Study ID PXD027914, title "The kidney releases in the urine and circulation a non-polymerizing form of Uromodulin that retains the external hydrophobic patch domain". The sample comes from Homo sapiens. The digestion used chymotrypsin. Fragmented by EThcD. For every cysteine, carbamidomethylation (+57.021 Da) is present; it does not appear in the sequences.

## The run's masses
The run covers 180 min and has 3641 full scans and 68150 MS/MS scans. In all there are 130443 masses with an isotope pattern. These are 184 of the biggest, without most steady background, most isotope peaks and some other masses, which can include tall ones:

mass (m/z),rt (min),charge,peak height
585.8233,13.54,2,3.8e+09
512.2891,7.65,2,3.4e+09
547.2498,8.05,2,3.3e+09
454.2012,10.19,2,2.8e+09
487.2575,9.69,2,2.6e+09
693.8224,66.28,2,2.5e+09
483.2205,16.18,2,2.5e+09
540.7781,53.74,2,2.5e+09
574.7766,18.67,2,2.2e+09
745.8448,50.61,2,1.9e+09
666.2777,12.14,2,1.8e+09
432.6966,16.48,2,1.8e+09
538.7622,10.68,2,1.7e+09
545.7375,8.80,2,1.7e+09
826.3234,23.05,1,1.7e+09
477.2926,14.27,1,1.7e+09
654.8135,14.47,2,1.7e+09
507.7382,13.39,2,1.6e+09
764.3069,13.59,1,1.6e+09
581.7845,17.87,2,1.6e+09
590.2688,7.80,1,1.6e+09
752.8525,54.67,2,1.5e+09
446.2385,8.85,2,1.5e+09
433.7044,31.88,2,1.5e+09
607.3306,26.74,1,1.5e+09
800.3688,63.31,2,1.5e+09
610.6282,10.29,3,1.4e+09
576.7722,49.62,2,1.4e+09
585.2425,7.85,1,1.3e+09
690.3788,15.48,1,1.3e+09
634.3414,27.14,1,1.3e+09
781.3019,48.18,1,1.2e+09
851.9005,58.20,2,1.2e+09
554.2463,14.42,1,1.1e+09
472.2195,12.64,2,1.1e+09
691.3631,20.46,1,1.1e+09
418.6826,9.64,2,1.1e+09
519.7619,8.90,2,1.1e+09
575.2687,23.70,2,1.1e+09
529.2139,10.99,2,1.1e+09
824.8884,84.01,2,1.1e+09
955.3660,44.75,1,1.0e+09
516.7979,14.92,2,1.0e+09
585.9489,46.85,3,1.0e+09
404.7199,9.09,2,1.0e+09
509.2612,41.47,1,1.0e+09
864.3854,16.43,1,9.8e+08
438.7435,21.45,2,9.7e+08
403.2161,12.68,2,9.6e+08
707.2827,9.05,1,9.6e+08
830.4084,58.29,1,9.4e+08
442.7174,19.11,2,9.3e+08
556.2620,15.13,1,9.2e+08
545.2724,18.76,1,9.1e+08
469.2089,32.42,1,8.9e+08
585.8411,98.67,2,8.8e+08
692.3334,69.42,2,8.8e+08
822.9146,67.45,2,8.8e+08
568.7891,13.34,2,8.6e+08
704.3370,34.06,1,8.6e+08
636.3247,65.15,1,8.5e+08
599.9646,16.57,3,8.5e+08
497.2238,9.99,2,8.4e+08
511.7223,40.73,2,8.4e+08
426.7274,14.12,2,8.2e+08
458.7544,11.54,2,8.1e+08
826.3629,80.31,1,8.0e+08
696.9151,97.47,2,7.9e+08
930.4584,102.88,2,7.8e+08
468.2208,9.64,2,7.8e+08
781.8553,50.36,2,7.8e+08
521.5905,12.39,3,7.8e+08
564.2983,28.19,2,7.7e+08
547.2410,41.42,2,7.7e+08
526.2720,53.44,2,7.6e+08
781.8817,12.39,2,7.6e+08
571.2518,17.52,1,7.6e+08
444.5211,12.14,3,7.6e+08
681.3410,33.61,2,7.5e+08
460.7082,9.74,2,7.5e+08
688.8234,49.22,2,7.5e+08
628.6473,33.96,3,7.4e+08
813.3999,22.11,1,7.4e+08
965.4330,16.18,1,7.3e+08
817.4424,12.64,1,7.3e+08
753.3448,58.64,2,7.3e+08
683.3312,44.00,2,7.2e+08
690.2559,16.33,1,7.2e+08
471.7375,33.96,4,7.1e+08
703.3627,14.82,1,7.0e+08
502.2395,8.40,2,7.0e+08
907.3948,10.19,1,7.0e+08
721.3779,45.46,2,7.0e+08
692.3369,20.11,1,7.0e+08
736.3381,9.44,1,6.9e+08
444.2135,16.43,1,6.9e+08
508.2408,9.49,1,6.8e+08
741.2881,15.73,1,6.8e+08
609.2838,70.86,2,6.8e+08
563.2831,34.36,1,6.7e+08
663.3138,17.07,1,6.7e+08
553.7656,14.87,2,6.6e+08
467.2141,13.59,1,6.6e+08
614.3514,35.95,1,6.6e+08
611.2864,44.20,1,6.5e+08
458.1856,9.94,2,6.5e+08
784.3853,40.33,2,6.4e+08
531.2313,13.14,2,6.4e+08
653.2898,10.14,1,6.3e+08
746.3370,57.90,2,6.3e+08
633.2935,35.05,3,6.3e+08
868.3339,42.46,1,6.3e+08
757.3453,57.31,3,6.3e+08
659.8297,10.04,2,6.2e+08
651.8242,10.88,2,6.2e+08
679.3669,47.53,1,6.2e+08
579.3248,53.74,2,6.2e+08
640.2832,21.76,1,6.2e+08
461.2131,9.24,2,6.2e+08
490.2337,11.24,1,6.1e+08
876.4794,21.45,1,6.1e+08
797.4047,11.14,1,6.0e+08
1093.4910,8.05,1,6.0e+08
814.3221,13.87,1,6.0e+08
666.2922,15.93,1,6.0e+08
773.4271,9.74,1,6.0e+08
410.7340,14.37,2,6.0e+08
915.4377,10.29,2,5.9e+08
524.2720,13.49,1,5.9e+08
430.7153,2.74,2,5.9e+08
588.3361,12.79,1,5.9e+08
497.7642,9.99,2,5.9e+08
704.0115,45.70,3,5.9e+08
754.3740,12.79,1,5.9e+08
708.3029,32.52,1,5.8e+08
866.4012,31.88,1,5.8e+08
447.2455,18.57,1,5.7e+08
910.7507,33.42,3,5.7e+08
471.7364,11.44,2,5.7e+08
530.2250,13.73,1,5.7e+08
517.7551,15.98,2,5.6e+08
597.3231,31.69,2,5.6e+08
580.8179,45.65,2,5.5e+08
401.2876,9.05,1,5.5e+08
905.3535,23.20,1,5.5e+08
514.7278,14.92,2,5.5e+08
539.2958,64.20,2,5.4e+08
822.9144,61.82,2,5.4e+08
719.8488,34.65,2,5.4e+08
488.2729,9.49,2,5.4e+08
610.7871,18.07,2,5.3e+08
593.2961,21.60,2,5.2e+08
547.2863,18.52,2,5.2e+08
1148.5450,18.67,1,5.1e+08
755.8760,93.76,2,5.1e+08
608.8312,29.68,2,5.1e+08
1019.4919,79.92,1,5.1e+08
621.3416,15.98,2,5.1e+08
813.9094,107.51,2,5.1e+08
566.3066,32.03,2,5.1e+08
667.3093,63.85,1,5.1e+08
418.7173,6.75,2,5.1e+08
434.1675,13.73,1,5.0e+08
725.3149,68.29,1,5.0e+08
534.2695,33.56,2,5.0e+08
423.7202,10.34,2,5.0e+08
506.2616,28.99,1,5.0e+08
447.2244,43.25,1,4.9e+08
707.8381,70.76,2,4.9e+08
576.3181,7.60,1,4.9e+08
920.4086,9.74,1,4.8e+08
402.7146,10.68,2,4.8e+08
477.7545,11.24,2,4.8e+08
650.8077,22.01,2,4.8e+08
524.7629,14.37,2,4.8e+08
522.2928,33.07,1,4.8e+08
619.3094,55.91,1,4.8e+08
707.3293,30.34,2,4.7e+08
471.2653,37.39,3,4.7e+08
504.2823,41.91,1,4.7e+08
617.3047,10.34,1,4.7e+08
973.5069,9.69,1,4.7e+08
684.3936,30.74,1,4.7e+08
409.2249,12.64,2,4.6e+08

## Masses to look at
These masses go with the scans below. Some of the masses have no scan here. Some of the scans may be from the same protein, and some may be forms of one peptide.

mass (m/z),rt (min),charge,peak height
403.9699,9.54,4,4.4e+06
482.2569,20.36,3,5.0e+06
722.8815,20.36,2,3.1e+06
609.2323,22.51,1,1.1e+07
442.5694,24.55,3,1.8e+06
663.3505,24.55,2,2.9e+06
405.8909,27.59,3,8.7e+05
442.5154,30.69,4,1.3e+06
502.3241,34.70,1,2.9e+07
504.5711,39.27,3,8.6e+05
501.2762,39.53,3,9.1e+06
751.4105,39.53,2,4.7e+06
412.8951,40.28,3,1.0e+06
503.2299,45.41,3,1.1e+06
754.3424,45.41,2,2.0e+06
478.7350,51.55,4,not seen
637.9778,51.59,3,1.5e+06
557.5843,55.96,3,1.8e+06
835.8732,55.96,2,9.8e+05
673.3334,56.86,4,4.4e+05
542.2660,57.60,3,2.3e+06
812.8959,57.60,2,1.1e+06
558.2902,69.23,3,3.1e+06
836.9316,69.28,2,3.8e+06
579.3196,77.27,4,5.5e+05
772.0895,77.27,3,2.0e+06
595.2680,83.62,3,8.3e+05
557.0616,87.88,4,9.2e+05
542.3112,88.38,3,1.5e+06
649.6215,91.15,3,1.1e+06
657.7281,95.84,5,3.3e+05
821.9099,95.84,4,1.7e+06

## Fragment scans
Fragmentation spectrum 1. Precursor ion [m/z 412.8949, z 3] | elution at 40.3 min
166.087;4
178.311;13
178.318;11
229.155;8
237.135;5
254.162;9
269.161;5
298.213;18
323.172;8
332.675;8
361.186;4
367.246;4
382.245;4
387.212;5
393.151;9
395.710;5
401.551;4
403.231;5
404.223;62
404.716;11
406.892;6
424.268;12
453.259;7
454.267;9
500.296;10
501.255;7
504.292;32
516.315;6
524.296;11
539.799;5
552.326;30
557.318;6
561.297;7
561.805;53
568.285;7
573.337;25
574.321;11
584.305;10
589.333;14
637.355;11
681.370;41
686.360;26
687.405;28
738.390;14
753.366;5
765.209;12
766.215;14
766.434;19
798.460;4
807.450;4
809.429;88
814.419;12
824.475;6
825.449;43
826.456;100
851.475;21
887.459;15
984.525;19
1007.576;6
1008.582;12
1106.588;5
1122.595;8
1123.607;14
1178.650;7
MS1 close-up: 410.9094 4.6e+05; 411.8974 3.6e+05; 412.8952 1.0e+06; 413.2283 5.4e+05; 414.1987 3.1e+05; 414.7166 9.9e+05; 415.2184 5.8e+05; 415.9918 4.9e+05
Labelled peaks:
mz,ion
237.135,b2
254.162,c2
332.675,b6++
361.186,b7++
367.246,c3
387.212,z3
403.231,y3
406.892,precursor-H2O+++
424.268,c4
500.296,z4
504.292,c9++
516.315,y4
552.326,c5
557.318,z5
561.297,z10++
561.805,c10++
573.337,y5
681.370,c6
686.360,z6
738.390,c7
814.419,z7
851.475,c8
887.459,y8
984.525,z9
1007.576,c9
1122.595,c10
Best match: VHLGQEGIRDL
Reliability: 99%
Other contenders: -
Protein: FRAS1-related extracellular matrix protein 2 (FREM2, Q5SZK8)

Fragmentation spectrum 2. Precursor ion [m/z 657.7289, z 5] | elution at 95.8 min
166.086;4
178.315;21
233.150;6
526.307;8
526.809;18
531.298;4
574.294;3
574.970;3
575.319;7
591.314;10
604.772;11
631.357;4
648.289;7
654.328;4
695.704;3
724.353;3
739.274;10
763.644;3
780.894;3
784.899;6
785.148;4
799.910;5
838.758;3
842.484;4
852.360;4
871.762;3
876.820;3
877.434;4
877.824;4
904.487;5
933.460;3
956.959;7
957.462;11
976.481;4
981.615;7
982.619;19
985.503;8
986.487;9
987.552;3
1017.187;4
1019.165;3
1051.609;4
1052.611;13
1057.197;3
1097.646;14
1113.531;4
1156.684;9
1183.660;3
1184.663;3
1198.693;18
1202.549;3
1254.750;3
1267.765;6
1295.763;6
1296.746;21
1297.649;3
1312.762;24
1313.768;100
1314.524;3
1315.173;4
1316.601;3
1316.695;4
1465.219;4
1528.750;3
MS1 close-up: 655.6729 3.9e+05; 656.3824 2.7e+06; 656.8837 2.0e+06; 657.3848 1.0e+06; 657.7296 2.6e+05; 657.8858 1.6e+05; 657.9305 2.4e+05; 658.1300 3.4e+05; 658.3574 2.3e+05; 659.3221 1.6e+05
Labelled peaks:
mz,ion
166.086,y1
531.298,c9++
574.294,y5
631.357,c11++
654.328,precursor-NH3^5
838.758,c22+++
1017.187,c27+++
1202.549,z11
1316.601,z12
Best match: TIQEKGHHILSETELHVNDVDTDVAHISF
Reliability: 90%
Other contenders: -
Protein: FRAS1-related extracellular matrix protein 2 (FREM2, Q5SZK8)

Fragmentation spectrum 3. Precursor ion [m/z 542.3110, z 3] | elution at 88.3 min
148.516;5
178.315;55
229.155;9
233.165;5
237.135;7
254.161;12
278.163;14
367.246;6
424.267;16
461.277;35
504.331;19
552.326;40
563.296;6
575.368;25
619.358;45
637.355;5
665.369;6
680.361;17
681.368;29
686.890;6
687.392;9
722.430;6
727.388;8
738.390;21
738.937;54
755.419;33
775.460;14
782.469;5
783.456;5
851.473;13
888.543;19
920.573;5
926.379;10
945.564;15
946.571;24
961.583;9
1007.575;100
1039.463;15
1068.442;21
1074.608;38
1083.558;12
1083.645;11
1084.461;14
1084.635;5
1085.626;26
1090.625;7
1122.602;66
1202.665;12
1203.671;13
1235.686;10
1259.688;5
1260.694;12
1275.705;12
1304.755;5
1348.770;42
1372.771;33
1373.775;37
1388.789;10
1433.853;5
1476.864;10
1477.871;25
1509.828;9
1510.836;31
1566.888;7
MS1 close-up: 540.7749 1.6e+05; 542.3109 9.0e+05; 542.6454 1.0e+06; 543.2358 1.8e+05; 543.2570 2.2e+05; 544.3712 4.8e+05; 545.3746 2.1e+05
Compared with scan 1, this peptide measures about 388.25 Da heavier. Recurring here: scan 1's c3, c4, c5, c6, c7, c8, c9 and c10. Moved by the same mass: that scan's y5 to 961.583 (y8 here), y8 to 1275.705 (y11 here), z3 to 775.460 (z6 here), z4 to 888.543 (z7 here), z5 to 945.564 (z8 here).
Labelled peaks:
mz,ion
237.135,b2
254.161,c2
278.163,z2
367.246,c3
424.267,c4
504.331,z4
552.326,c5
619.358,z5
680.361,c6-H
681.368,c6
686.890,z12++
687.392,z12++ isotope
738.390,c7
738.937,c13++
755.419,z13++
775.460,z6
851.473,c8
888.543,z7
945.564,z8
946.571,z8+H
961.583,y8
1007.575,c9
1074.608,z9
1090.625,y9
1122.602,c10
1202.665,z10
1203.671,z10+H
1235.686,c11
1259.688,z11
1260.694,z11+H
1275.705,y11
1348.770,c12
1372.771,z12
1373.775,z12+H
1388.789,y12
1476.864,c13
1509.828,z13
1510.836,z13+H
Best match: VHLGQEGIRDLIKF
Reliability: 99%
Other contenders: -
Protein: FRAS1-related extracellular matrix protein 2 (FREM2, Q5SZK8)

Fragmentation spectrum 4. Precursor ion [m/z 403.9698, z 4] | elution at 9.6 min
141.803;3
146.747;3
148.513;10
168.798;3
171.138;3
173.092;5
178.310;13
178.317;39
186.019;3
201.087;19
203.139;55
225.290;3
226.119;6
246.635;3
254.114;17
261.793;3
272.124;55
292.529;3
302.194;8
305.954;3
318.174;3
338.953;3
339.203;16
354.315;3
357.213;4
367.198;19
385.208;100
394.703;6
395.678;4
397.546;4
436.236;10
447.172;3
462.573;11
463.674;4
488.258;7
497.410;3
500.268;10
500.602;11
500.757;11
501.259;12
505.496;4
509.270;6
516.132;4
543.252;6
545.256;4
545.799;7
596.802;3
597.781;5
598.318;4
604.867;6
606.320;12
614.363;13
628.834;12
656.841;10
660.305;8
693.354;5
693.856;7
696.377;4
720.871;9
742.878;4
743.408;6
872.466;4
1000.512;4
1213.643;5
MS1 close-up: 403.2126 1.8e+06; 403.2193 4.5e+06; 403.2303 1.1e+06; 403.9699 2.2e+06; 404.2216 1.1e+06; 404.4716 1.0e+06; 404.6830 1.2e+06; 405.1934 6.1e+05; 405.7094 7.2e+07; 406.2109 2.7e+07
Labelled peaks:
mz,ion
302.194,c2
436.236,c7++
462.573,c11+++
500.268,c12+++
500.602,c12+++ isotope
500.757,c8++
501.259,c8++ isotope
545.799,y9++
606.320,z10++
614.363,z5
628.834,c10++
656.841,z11++
693.354,c11++
693.856,c11++ isotope
720.871,z12++
743.408,z6
1000.512,c8
Best match: RQTHPPHEKQELL
Reliability: 99%
Other contenders: -
Protein: FRAS1-related extracellular matrix protein 2 (FREM2, Q5SZK8)

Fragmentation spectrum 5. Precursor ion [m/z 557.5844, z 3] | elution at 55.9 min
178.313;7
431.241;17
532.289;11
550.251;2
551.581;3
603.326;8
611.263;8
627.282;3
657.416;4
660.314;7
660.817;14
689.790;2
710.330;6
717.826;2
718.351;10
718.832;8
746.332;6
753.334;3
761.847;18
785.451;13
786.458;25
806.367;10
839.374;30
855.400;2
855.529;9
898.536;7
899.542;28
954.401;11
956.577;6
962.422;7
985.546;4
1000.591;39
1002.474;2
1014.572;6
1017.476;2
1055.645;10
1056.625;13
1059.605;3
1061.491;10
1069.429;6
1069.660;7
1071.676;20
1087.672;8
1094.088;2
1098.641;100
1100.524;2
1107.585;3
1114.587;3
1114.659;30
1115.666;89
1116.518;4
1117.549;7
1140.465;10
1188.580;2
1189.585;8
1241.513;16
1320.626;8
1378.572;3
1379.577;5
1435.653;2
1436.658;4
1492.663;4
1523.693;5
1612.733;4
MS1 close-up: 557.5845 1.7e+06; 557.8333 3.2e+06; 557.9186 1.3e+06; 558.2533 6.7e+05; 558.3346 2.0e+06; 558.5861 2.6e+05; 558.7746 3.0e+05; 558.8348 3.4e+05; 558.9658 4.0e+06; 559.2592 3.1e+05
Labelled peaks:
mz,ion
431.241,c3
532.289,c4
551.581,precursor-H2O+++
603.326,c5
611.263,z5
627.282,y5
660.817,c11++
689.790,z12++
710.330,z6
718.351,c6
746.332,z13++
753.334,b13++
761.847,c13++
839.374,z7
855.400,y7
954.401,z8
962.422,c8
1061.491,c9
1069.429,z9
1140.465,z10
1188.580,c10-H
1189.585,c10
1241.513,z11
1320.626,c11
1378.572,z12
1379.577,z12+H
1435.653,c12
1492.663,z13+H
Best match: YIHTADDEVKMDSF
Reliability: 99%
Other contenders: -
Protein: FRAS1-related extracellular matrix protein 2 (FREM2, Q5SZK8)

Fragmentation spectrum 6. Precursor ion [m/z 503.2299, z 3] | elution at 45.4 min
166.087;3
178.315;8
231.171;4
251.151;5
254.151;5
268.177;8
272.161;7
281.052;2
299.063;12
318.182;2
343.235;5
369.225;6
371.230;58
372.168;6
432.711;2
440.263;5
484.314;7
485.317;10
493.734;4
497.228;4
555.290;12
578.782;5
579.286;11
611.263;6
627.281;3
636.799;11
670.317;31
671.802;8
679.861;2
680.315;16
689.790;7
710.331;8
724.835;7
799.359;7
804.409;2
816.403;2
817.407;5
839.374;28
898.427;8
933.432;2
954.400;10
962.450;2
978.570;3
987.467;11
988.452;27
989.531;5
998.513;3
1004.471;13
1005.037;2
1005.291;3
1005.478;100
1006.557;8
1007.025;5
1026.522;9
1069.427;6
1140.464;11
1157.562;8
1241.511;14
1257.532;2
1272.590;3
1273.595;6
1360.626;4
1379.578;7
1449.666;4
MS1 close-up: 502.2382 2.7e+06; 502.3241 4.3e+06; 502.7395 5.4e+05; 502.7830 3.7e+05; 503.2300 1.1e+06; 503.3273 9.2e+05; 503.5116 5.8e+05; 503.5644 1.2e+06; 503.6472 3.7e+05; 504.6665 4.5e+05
Relative to scan 5, this peptide measures about 163.06 Da lighter. Shared peaks include scan 5's z5, z6, z7, z8, z9, z10, z11 and z12++. Moved by the same mass, divided by the ion's charge: that scan's b13++ to 671.802 (b12++ here), c3 to 268.177 (c2 here), c4 to 369.225 (c3 here), c5 to 440.263 (c4 here), c6 to 555.290 (c5 here).
Labelled peaks:
mz,ion
166.087,y1
251.151,b2
268.177,c2
369.225,c3
440.263,c4
497.228,precursor-H2O+++
555.290,c5
579.286,c10++
611.263,z5
627.281,y5
636.799,c11++
670.317,c6
671.802,b12++
680.315,c12++
689.790,z12++
710.331,z6
799.359,c7
839.374,z7
898.427,c8
954.400,z8
1026.522,c9
1069.427,z9
1140.464,z10
1157.562,c10
1241.511,z11
1257.532,y11
1272.590,c11
1379.578,z12+H
Best match: IHTADDEVKMDSF
Reliability: 99%
Other contenders: -
Protein: FRAS1-related extracellular matrix protein 2 (FREM2, Q5SZK8)

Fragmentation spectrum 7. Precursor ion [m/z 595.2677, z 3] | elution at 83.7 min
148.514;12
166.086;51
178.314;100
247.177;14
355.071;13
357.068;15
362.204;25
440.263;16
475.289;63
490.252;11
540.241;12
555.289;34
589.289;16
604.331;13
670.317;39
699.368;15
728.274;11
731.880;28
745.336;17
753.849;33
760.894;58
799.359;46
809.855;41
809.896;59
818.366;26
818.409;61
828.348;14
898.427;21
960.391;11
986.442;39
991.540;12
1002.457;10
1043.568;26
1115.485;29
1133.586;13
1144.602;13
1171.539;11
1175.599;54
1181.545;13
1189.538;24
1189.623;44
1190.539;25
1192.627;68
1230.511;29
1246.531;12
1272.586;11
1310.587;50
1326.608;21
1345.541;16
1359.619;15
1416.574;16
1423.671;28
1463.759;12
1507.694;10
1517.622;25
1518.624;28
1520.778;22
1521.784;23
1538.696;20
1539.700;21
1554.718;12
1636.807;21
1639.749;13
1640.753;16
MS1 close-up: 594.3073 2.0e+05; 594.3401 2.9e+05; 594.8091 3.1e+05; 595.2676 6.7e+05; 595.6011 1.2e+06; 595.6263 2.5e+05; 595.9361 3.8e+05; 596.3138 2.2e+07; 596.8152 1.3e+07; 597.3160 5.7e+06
Compared with scan 6, this peptide measures about 276.11 Da heavier. The peaks in common include that scan's c4, c5, c6, c7, c8, c11 and y1. Shifted by that mass, divided by the ion's charge: that scan's b12++ to 809.855 (b14++ here), c12++ to 818.366 (c14++ here), z6 to 986.442 (z8 here), z7 to 1115.485 (z9 here), z8 to 1230.511 (z10 here).
Labelled peaks:
mz,ion
166.086,y1
440.263,c4
555.289,c5
670.317,c6
745.336,b13++
753.849,c13++
799.359,c7
809.855,b14++
818.366,c14++
898.427,c8
986.442,z8
1002.457,y8
1115.485,z9
1230.511,z10
1246.531,y10
1272.586,c11
1345.541,z11
1359.619,c12
1416.574,z12
1517.622,z13
1518.624,z13+H
Best match: IHTADDEVKMDSFEF
Reliability: 99%
Other contenders: -
Protein: FRAS1-related extracellular matrix protein 2 (FREM2, Q5SZK8)

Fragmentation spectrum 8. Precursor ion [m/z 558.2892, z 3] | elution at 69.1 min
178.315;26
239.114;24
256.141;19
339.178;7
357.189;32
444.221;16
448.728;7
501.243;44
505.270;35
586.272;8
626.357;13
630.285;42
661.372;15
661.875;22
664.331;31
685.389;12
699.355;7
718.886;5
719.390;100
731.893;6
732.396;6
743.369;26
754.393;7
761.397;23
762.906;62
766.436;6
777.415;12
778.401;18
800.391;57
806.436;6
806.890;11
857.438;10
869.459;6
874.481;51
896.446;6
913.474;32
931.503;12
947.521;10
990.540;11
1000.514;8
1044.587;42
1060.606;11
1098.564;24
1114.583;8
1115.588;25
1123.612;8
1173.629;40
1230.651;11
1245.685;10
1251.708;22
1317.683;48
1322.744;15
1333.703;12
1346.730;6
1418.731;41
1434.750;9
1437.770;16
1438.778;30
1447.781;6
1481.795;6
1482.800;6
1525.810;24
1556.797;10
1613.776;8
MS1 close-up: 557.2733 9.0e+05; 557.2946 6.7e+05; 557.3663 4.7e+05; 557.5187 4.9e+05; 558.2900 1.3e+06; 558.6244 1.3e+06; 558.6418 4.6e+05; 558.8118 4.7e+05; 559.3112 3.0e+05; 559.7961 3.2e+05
Labelled peaks:
mz,ion
239.114,b2
256.141,c2
357.189,c3
444.221,c4
448.728,b9++
501.243,c5
505.270,b10++
626.357,c12++
630.285,c6
661.875,c13++
664.331,y6
719.390,c14++
743.369,c7
754.393,b15++
761.397,z7
762.906,c15++
777.415,y7
778.401,z15++
800.391,c8
874.481,z8
896.446,b9
913.474,c9
931.503,z9
947.521,y9
1044.587,z10
1060.606,y10
1123.612,c11
1173.629,z11
1230.651,z12
1251.708,c12
1317.683,z13
1322.744,c13
1333.703,y13
1418.731,z14
1434.750,y14
1437.770,c14
1556.797,z15+H
Best match: THTSGEIGLLPKADSF
Reliability: 99%
Other contenders: -
Protein: FRAS1-related extracellular matrix protein 2 (FREM2, Q5SZK8)

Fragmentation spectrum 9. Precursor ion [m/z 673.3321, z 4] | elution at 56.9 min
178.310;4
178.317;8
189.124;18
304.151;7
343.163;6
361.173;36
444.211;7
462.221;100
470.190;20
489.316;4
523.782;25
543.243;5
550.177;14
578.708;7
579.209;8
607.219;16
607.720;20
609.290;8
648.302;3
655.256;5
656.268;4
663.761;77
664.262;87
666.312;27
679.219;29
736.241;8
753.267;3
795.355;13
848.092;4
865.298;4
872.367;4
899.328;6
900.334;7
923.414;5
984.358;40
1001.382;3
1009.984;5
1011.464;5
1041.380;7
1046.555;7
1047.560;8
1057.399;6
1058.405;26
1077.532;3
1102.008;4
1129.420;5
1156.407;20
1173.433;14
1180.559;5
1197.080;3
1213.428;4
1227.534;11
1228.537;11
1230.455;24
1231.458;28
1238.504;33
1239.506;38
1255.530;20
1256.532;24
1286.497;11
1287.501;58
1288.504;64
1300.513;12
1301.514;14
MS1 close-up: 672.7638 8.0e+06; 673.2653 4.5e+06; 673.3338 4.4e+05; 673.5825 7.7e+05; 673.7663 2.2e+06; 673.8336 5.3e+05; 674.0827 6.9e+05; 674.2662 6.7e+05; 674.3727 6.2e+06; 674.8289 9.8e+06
Labelled peaks:
mz,ion
489.316,c4
848.092,c23+++
1077.532,c19++
1102.008,z20++
Best match: TITRAPM[Oxidation]RGHLECTDQPGVSITSF
Reliability: 45%
Other contenders: -
Protein: FRAS1-related extracellular matrix protein 2 (FREM2, Q5SZK8), if the peptide is right

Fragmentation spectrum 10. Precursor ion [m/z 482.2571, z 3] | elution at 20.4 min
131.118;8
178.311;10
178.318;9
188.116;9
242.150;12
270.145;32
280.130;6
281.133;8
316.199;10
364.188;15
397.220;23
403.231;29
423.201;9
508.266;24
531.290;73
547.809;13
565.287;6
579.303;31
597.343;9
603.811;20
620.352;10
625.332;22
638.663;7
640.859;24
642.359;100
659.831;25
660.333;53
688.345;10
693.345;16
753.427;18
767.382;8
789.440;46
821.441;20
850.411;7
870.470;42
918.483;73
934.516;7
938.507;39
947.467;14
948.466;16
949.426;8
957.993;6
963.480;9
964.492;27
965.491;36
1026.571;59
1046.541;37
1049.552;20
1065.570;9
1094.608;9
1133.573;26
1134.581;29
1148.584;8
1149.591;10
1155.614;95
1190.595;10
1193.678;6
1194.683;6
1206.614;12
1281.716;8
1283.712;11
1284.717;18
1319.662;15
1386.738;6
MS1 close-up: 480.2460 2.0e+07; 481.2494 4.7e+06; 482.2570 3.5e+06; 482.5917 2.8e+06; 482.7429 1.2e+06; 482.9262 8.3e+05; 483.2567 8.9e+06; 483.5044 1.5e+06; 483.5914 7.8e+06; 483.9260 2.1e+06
Labelled peaks:
mz,ion
397.220,c3
508.266,z4
547.809,c9++
565.287,z5
597.343,c10++
625.332,c5
640.859,c11++
693.345,z6
753.427,c6
821.441,z7
938.507,c8
1049.552,z9
1065.570,y9
1094.608,c9
1193.678,c10
1194.683,c10 isotope
Best match: HLEDIKQGRVSY
Reliability: 99%
Other contenders: -
Protein: FRAS1-related extracellular matrix protein 2 (FREM2, Q5SZK8)

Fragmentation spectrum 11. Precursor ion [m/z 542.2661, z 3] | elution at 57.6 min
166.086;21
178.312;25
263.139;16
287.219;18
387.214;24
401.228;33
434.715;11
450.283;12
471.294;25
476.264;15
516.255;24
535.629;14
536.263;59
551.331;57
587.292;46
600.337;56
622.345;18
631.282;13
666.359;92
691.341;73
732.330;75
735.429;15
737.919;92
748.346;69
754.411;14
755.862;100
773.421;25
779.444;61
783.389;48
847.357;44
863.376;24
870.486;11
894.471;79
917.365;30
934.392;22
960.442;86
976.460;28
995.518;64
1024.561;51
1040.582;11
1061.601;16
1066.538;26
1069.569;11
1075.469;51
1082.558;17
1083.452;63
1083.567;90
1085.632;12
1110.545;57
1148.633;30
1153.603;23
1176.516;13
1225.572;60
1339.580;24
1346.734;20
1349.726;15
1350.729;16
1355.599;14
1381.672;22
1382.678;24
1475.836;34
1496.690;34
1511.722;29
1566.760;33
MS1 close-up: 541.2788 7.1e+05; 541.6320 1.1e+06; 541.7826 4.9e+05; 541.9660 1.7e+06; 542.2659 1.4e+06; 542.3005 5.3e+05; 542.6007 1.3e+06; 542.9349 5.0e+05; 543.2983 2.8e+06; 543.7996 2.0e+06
Labelled peaks:
mz,ion
287.219,c2
401.228,z3
450.283,c3
516.255,z4
536.263,precursor-H2O+++
551.331,c4
631.282,z5
666.359,c5
691.341,c11++
732.330,z6
748.346,y6
755.862,c12++
779.444,c6
847.357,z7
863.376,y7
894.471,c7
960.442,z8
976.460,y8
995.518,c8
1075.469,z9
1110.545,c9
1176.516,z10
1225.572,c10
1339.580,z11
1355.599,y11
1381.672,c11
1382.678,c11 isotope
1496.690,z12+H
Best match: LRYTDLDTDDREL
Reliability: 99%
Other contenders: -
Protein: FRAS1-related extracellular matrix protein 2 (FREM2, Q5SZK8)

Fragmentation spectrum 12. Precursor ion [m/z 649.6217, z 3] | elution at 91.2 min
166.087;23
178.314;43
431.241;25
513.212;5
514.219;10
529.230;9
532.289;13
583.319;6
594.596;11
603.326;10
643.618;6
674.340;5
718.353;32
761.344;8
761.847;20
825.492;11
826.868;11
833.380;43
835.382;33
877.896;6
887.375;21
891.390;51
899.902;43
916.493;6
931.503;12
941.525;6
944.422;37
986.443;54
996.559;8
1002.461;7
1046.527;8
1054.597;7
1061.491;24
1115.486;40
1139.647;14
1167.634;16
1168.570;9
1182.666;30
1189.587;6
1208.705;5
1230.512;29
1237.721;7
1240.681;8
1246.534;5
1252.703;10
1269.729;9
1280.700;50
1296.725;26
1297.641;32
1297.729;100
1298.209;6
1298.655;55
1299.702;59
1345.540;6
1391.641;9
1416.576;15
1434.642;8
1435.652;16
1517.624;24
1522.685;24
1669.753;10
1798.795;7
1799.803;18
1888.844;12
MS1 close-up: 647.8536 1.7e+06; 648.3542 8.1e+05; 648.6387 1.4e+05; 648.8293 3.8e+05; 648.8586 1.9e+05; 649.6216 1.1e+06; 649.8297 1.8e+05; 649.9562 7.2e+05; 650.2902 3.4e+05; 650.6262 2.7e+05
Against scan 7, this peptide measures about 163.06 Da heavier. The peaks in common include scan 7's y8, y10, z8, z9, z10, z11, z12 and z13. Shifted by that mass, divided by the ion's charge: that scan's b13++ to 826.868 (b14++ here), b14++ to 891.390 (b15++ here), c4 to 603.326 (c5 here), c5 to 718.353 (c6 here), c6 to 833.380 (c7 here).
Labelled peaks:
mz,ion
166.087,y1
431.241,c3
513.212,z4
514.219,z4+H
529.230,y4
532.289,c4
603.326,c5
643.618,precursor-H2O+++
718.353,c6
761.847,c13++
826.868,b14++
833.380,c7
835.382,c14++
887.375,z7
891.390,b15++
899.902,c15++
986.443,z8
1002.461,y8
1061.491,c9
1115.486,z9
1189.587,c10
1230.512,z10
1246.534,y10
1345.540,z11
1416.576,z12
1434.642,c12-H
1435.652,c12
1517.624,z13
1522.685,c13
1669.753,c14
1798.795,c15
Best match: YIHTADDEVKMDSFEF
Reliability: 99%
Other contenders: -
Protein: FRAS1-related extracellular matrix protein 2 (FREM2, Q5SZK8)

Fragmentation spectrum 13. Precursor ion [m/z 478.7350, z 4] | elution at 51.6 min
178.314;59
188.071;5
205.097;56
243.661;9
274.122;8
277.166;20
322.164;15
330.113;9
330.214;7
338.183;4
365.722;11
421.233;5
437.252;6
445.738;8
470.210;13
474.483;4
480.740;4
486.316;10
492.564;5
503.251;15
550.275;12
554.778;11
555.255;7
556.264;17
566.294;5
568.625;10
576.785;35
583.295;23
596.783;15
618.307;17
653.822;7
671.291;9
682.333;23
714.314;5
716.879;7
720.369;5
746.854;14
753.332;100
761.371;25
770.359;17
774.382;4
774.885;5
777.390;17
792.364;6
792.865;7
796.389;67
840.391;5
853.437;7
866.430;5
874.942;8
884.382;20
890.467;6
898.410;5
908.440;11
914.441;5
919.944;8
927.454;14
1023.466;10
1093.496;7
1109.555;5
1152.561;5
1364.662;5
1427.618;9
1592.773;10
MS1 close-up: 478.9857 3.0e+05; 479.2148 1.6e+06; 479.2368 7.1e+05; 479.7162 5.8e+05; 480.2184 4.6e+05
Labelled peaks:
mz,ion
205.097,FG internal
243.661,c4++
322.164,z2
330.214,c3
338.183,y2
365.722,c6++
421.233,z3
437.252,y3
445.738,c7++
474.483,precursor-NH3++++
486.316,c4
492.564,b13+++
503.251,c8++
550.275,z4
566.294,y4
576.785,c9++
583.295,c15+++
596.783,b10++
653.822,c11++
682.333,c12++
714.314,z12++
720.369,y6
746.854,c13++
761.371,z7
777.390,y7
792.364,z13++
792.865,z13++ isotope
796.389,c14++
890.467,c7
908.440,z8
1023.466,z9
1152.561,c9
1427.618,z12
Best match: SPKRFPCDFGPGEVRY
Reliability: 99%
Other contenders: -
Protein: FRAS1-related extracellular matrix protein 2 (FREM2, Q5SZK8)

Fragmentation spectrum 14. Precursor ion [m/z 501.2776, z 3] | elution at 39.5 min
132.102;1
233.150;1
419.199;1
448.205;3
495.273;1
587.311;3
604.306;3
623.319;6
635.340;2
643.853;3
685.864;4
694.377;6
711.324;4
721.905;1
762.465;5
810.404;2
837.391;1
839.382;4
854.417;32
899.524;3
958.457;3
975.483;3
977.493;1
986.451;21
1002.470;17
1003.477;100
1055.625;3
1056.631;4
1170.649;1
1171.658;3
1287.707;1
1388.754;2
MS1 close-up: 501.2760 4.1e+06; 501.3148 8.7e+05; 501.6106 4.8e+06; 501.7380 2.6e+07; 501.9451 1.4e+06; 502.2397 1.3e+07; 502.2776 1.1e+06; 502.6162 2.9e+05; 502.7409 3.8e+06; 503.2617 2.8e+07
Labelled peaks:
mz,ion
132.102,y1
233.150,y2
448.205,c4
495.273,precursor-H2O+++
587.311,c10++
604.306,c5
635.340,b11++
643.853,c11++
685.864,b12++
694.377,c12++
762.465,z7
899.524,z8
977.493,c8
1055.625,z9
1056.631,z9+H
1170.649,z10
1171.658,z10+H
Best match: EVSDRHHVVPITL
Reliability: 99%
Other contenders: -
Protein: FRAS1-related extracellular matrix protein 2 (FREM2, Q5SZK8)

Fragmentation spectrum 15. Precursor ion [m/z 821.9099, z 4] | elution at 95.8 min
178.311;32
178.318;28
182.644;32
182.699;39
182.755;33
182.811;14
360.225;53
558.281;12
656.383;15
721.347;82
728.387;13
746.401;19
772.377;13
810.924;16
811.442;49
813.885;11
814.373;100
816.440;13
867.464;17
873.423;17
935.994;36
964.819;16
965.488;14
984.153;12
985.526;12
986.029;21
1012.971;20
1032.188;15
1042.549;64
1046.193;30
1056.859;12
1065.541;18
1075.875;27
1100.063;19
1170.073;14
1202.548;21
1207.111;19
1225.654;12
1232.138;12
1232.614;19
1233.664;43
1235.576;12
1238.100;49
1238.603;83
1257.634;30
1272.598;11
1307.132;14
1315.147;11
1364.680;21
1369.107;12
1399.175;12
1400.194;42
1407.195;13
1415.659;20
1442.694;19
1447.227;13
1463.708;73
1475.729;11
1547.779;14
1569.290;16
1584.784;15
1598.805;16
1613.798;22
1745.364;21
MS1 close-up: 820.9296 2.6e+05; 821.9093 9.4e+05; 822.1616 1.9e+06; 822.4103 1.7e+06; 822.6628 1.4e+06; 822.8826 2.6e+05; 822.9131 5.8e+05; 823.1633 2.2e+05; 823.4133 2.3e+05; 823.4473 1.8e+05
Labelled peaks:
mz,ion
360.225,c3
558.281,z5
746.401,c13++
772.377,z7
810.924,c14++
811.442,c7
867.464,c15++
873.423,z8
935.994,c16++
985.526,c17++
986.029,c17++ isotope
1012.971,z18++
1042.549,c18++
1046.193,c28+++
1100.063,c19++
1202.548,z11
1207.111,c21++
1238.100,z22++
1238.603,z22++ isotope
1257.634,c22++
1315.147,c23++
1364.680,c24++
1400.194,c25++
1407.195,y25++
1415.659,z13
1463.708,z26++
Best match: TIQEKGHHILSETELHVNDVDTDVAHISF
Reliability: 99%
Other contenders: -
Protein: FRAS1-related extracellular matrix protein 2 (FREM2, Q5SZK8)

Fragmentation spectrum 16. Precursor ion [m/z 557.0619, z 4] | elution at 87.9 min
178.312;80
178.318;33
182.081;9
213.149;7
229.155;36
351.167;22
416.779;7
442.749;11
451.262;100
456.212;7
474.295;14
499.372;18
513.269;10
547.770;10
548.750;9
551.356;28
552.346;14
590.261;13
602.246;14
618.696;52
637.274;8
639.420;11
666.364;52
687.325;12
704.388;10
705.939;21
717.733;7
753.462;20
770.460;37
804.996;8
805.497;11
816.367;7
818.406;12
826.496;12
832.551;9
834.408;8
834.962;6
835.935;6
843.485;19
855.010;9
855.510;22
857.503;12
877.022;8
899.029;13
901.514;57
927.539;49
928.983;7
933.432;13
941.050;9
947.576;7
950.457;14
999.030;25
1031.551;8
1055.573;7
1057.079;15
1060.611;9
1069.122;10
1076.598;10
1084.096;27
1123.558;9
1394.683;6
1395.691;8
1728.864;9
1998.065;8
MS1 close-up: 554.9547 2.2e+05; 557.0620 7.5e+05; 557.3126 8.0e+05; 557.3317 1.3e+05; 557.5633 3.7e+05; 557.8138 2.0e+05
Labelled peaks:
mz,ion
229.155,y2
416.779,c7++
474.295,c8++
499.372,c4
552.346,c9++
590.261,y6
618.696,c17+++
666.364,b18+++
687.325,z7
704.388,c19+++
705.939,c12++
770.460,c13++
816.367,z8
832.551,c7
855.510,c15++
899.029,c16++
927.539,c17++
928.983,y17++
947.576,c8
1055.573,z19++
1123.558,z11
1394.683,z13
1395.691,z13+H
1728.864,z16+H
1998.065,z18+H
Best match: VIRIHPVDRLPPELGSGCPL
Reliability: 99%
Other contenders: -
Protein: FRAS1-related extracellular matrix protein 2 (FREM2, Q5SZK8)

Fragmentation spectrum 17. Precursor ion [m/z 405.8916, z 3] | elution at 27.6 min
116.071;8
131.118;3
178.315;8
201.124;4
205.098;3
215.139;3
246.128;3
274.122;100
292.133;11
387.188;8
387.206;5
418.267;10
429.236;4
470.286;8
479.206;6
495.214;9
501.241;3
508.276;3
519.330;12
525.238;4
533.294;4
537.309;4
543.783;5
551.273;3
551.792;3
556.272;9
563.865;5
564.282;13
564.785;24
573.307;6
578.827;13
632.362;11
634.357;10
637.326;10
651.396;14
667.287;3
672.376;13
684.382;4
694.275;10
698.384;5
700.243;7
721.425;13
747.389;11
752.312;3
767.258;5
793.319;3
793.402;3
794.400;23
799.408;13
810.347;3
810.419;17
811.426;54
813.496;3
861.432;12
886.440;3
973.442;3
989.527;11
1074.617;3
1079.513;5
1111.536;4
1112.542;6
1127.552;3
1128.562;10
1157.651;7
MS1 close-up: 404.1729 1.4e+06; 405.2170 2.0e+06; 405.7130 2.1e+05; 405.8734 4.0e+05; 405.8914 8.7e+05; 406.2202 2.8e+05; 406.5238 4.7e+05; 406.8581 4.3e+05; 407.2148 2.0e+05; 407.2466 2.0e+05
Labelled peaks:
mz,ion
131.118,c1
418.267,c4
533.294,c5
543.783,z10++
551.792,y10++
684.382,z6
799.408,z7
Best match: LVSTDDRSLPL
Reliability: 50%
Other contenders: -
Protein: FRAS1-related extracellular matrix protein 2 (FREM2, Q5SZK8), if the peptide is right

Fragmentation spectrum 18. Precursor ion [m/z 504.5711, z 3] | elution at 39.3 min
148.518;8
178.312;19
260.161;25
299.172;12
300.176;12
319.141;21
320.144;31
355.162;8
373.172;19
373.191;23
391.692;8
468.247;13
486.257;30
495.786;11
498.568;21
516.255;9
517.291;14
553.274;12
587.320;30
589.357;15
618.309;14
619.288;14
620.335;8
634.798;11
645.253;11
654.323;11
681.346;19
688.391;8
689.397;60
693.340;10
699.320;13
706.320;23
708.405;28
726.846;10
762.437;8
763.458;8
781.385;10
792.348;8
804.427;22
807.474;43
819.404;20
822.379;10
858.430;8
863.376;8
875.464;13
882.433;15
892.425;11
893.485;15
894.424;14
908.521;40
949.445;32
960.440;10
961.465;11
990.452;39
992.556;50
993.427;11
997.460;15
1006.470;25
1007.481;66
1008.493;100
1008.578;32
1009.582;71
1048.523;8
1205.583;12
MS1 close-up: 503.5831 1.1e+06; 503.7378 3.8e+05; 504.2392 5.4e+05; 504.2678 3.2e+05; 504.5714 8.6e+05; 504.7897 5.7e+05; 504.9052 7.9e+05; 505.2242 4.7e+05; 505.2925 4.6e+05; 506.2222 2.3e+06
Relative to scan 11, the neutral mass is about 113.09 Da lighter. Shared peaks include that scan's y7, z4 and z8. Shifted by that mass, divided by the ion's charge: scan 11's c5 to 553.274 (c4 here), c7 to 781.385 (c6 here), c8 to 882.433 (c7 here), c9 to 997.460 (c8 here), c11++ to 634.798 (c10++ here).
Labelled peaks:
mz,ion
498.568,precursor-H2O+++
516.255,z4
553.274,c4
634.798,c10++
699.320,c11++
781.385,c6
863.376,y7
882.433,c7
960.440,z8
997.460,c8
Best match: RYTDLDTDDREL
Reliability: 90%
Other contenders: -
Protein: FRAS1-related extracellular matrix protein 2 (FREM2, Q5SZK8)

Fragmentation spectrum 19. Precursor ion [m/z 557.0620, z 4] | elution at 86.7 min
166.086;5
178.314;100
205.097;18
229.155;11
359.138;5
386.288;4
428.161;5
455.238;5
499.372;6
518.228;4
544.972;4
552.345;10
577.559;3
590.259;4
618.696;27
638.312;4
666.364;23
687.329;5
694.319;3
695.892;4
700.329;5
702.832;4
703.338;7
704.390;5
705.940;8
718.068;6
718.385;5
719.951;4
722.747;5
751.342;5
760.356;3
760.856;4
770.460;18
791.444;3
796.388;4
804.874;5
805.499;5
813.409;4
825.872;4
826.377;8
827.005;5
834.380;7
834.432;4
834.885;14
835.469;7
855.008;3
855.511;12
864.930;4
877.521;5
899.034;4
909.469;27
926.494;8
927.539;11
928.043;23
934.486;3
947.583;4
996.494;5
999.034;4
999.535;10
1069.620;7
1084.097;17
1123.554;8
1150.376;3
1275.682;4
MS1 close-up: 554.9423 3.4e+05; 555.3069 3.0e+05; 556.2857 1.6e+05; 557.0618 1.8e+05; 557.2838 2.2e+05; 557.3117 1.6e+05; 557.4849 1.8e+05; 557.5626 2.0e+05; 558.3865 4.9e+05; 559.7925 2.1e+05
Same precursor as scan 16. Shared peaks include scan 16's c16++, c17++, c17+++, c19+++, y2, y6, z7 and z11.
Labelled peaks:
mz,ion
229.155,y2
386.288,c3
499.372,c4
518.228,z5+H
552.345,c9++
590.259,y6
618.696,c17+++
666.364,b18+++
687.329,z7
703.338,y7
704.390,c19+++
705.940,c12++
770.460,c13++
827.005,c14++
855.511,c15++
899.034,c16++
927.539,c17++
928.043,c17++ isotope
947.583,c8
999.034,b18++
1069.620,b9-NH3
1123.554,z11
Best match: VIRIHPVDRLPPELGSGCPL
Reliability: 99%
Other contenders: -
Protein: FRAS1-related extracellular matrix protein 2 (FREM2, Q5SZK8)

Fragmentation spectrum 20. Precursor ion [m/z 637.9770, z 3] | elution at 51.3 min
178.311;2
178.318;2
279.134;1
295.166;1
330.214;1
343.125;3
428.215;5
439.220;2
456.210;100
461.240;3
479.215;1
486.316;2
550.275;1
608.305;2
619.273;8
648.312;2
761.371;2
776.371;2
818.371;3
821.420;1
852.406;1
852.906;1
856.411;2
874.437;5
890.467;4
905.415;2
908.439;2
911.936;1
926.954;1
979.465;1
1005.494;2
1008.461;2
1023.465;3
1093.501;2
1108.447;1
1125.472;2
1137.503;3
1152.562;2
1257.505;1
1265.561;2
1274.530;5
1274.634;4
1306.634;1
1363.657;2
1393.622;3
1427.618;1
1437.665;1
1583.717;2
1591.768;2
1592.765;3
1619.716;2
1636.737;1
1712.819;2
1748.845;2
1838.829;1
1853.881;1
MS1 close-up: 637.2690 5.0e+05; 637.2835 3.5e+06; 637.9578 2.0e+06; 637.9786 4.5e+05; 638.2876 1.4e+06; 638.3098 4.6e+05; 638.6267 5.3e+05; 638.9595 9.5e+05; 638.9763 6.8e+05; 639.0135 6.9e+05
The same neutral mass as scan 13, at another charge and at about the same time. The peaks in common include scan 13's c4, c7, c9, z4, z7, z8, z9 and z12.
Labelled peaks:
mz,ion
330.214,c3
428.215,b7-H2O++
486.316,c4
550.275,z4
608.305,z5+H
761.371,z7
856.411,z14++
874.437,c15++
890.467,c7
908.439,z8
1005.494,c8
1023.465,z9
1152.562,c9
1306.634,c11
1363.657,c12
1427.618,z12
1583.717,z13
1591.768,c14
1592.765,c14 isotope
1712.819,b15-H2O
Best match: SPKRFPCDFGPGEVRY
Reliability: 99%
Other contenders: -
Protein: FRAS1-related extracellular matrix protein 2 (FREM2, Q5SZK8)

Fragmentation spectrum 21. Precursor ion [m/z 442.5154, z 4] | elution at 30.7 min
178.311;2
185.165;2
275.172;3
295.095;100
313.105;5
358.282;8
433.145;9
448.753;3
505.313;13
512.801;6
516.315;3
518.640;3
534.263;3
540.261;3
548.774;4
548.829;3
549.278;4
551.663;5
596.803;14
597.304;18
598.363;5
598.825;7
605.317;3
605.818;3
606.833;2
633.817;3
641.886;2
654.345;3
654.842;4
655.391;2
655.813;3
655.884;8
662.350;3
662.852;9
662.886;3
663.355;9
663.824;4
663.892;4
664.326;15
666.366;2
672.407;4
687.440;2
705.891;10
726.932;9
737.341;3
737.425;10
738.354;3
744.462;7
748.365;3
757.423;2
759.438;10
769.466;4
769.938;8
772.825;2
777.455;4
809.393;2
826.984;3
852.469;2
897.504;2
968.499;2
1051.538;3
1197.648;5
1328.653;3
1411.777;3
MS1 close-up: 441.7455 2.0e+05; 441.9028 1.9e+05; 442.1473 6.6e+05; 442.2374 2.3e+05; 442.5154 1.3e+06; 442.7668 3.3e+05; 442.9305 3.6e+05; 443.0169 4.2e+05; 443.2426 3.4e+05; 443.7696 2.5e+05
Labelled peaks:
mz,ion
185.165,a2
358.282,c3
448.753,z8++
505.313,c9++
512.801,z9++
518.640,c14+++
548.829,c10++
551.663,c15+++
598.363,c11++
598.825,z11++
606.833,y11++
662.886,c12++
672.407,z6
687.440,c6
705.891,z13++
726.932,c13++
744.462,c7
759.438,z7
769.938,z14++
777.455,c14++
826.984,c15++
897.504,z8+H
1197.648,z11+H
1411.777,z13+H
Best match: VIKLTDGKHSVEKTVL
Reliability: 99%
Other contenders: -
Protein: FRAS1-related extracellular matrix protein 2 (FREM2, Q5SZK8)

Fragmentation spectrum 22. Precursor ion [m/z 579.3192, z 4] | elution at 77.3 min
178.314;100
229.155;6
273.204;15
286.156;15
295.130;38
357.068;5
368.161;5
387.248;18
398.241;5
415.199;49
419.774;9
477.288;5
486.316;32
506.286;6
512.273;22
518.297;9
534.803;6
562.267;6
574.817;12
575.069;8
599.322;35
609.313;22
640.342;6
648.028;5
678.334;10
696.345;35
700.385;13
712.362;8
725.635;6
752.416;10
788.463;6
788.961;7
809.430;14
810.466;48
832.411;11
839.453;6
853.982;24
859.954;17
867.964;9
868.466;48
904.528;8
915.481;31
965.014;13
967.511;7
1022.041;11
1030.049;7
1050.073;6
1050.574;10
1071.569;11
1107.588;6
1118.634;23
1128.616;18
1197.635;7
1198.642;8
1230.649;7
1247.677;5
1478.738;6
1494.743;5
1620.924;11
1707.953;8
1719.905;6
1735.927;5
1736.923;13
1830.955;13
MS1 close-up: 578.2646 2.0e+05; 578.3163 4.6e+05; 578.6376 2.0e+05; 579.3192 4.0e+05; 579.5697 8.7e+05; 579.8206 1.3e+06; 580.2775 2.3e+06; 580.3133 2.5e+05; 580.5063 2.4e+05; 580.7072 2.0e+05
Labelled peaks:
mz,ion
273.204,c2
387.248,c3
419.774,c7++
477.288,c8++
486.316,c4
518.297,y10++
534.803,c9++
574.817,precursor-H2O++++
575.069,precursor-NH3++++
599.322,c10++
609.313,z6
640.342,b11++
696.345,z7
700.385,c19+++
712.362,y7
809.430,z8
810.466,c14++
853.982,c15++
915.481,z17++
965.014,z18++
1022.041,z19++
1030.049,y19++
1050.073,c19++
1050.574,c19++ isotope
1071.569,z20++
1118.634,z11
1197.635,c10
1198.642,c10 isotope
1247.677,z12
1478.738,z14+H
1830.955,z17+H
Best match: RVNVRPVDDEVPILSHPTGTL
Reliability: 99%
Other contenders: -
Protein: FRAS1-related extracellular matrix protein 2 (FREM2, Q5SZK8)

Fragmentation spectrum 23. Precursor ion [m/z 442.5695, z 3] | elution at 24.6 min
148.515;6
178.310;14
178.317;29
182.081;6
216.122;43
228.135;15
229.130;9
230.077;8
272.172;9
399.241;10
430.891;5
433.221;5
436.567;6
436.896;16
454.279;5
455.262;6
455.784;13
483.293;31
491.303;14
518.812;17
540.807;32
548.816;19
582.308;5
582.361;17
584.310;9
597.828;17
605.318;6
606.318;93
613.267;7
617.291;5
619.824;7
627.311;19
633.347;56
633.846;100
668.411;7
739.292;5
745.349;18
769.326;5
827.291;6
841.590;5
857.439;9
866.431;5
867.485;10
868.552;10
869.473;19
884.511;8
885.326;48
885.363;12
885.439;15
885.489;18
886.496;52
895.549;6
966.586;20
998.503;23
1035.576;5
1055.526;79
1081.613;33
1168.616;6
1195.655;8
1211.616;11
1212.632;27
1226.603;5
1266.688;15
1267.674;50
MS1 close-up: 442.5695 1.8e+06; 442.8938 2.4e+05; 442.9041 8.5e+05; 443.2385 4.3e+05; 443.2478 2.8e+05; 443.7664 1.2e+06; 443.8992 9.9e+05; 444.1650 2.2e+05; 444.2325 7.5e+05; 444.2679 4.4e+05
Labelled peaks:
mz,ion
230.077,b2
399.241,y7++
436.567,precursor-H2O+++
436.896,precursor-NH3+++
455.784,y8++
483.293,z9++
491.303,y9++
540.807,z10++
548.816,y10++
582.361,z5
597.828,z11++
606.318,c11++
617.291,c6
745.349,c7
895.549,z8+H
966.586,z9+H
998.503,c9
1055.526,c10
1081.613,z10+H
1195.655,z11+H
1211.616,c11
Best match: DNDALAQRPGRL
Reliability: 99%
Other contenders: -
Protein: FRAS1-related extracellular matrix protein 2 (FREM2, Q5SZK8)

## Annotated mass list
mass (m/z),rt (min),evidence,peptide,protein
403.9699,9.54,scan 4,RQTHPPHEKQELL,FREM2
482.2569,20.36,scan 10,HLEDIKQGRVSY,FREM2
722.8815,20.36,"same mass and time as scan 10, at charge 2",HLEDIKQGRVSY,FREM2
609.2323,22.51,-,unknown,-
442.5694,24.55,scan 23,DNDALAQRPGRL,FREM2
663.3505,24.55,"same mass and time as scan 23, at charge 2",DNDALAQRPGRL,FREM2
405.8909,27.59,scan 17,LVSTDDRSLPL (uncertain),"FREM2, if the peptide is right"
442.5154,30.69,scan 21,VIKLTDGKHSVEKTVL,FREM2
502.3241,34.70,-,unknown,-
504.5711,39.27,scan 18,RYTDLDTDDREL,FREM2
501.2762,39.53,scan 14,EVSDRHHVVPITL,FREM2
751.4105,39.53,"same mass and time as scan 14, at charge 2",EVSDRHHVVPITL,FREM2
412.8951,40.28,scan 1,VHLGQEGIRDL,FREM2
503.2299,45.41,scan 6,IHTADDEVKMDSF,FREM2
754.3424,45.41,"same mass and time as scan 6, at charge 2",IHTADDEVKMDSF,FREM2
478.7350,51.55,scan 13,SPKRFPCDFGPGEVRY,FREM2
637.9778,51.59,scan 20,SPKRFPCDFGPGEVRY,FREM2
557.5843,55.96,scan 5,YIHTADDEVKMDSF,FREM2
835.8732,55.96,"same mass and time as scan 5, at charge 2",YIHTADDEVKMDSF,FREM2
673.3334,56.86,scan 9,TITRAPM[Oxidation]RGHLECTDQPGVSITSF (only a guess),"FREM2, if the peptide is right"
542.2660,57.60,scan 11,LRYTDLDTDDREL,FREM2
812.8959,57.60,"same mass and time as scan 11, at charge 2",LRYTDLDTDDREL,FREM2
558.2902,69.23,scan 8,THTSGEIGLLPKADSF,FREM2
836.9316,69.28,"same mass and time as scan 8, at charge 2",THTSGEIGLLPKADSF,FREM2
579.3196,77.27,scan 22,RVNVRPVDDEVPILSHPTGTL,FREM2
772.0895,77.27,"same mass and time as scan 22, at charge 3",RVNVRPVDDEVPILSHPTGTL,FREM2
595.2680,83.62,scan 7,IHTADDEVKMDSFEF,FREM2
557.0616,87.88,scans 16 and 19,VIRIHPVDRLPPELGSGCPL,FREM2
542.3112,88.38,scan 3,VHLGQEGIRDLIKF,FREM2
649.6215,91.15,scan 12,YIHTADDEVKMDSFEF,FREM2
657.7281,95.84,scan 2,TIQEKGHHILSETELHVNDVDTDVAHISF,FREM2
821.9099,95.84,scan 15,TIQEKGHHILSETELHVNDVDTDVAHISF,FREM2

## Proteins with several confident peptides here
- Scans 1, 2, 3, 4, 5, 6, 7, 8, 10, 11, 12, 13, 14, 15, 16, 18, 19, 20, 21, 22 and 23: 18 peptides of FRAS1-related extracellular matrix protein 2 (FREM2, Q5SZK8). These scans cover residues 111-138, 613-625, 690-709, 726-738, 838-866, 891-902, 917-950, 1017-1032, 1278-1293, 1383-1396 and 1494-1509 of its 3169 residues. Scans 9 and 17 may belong here too.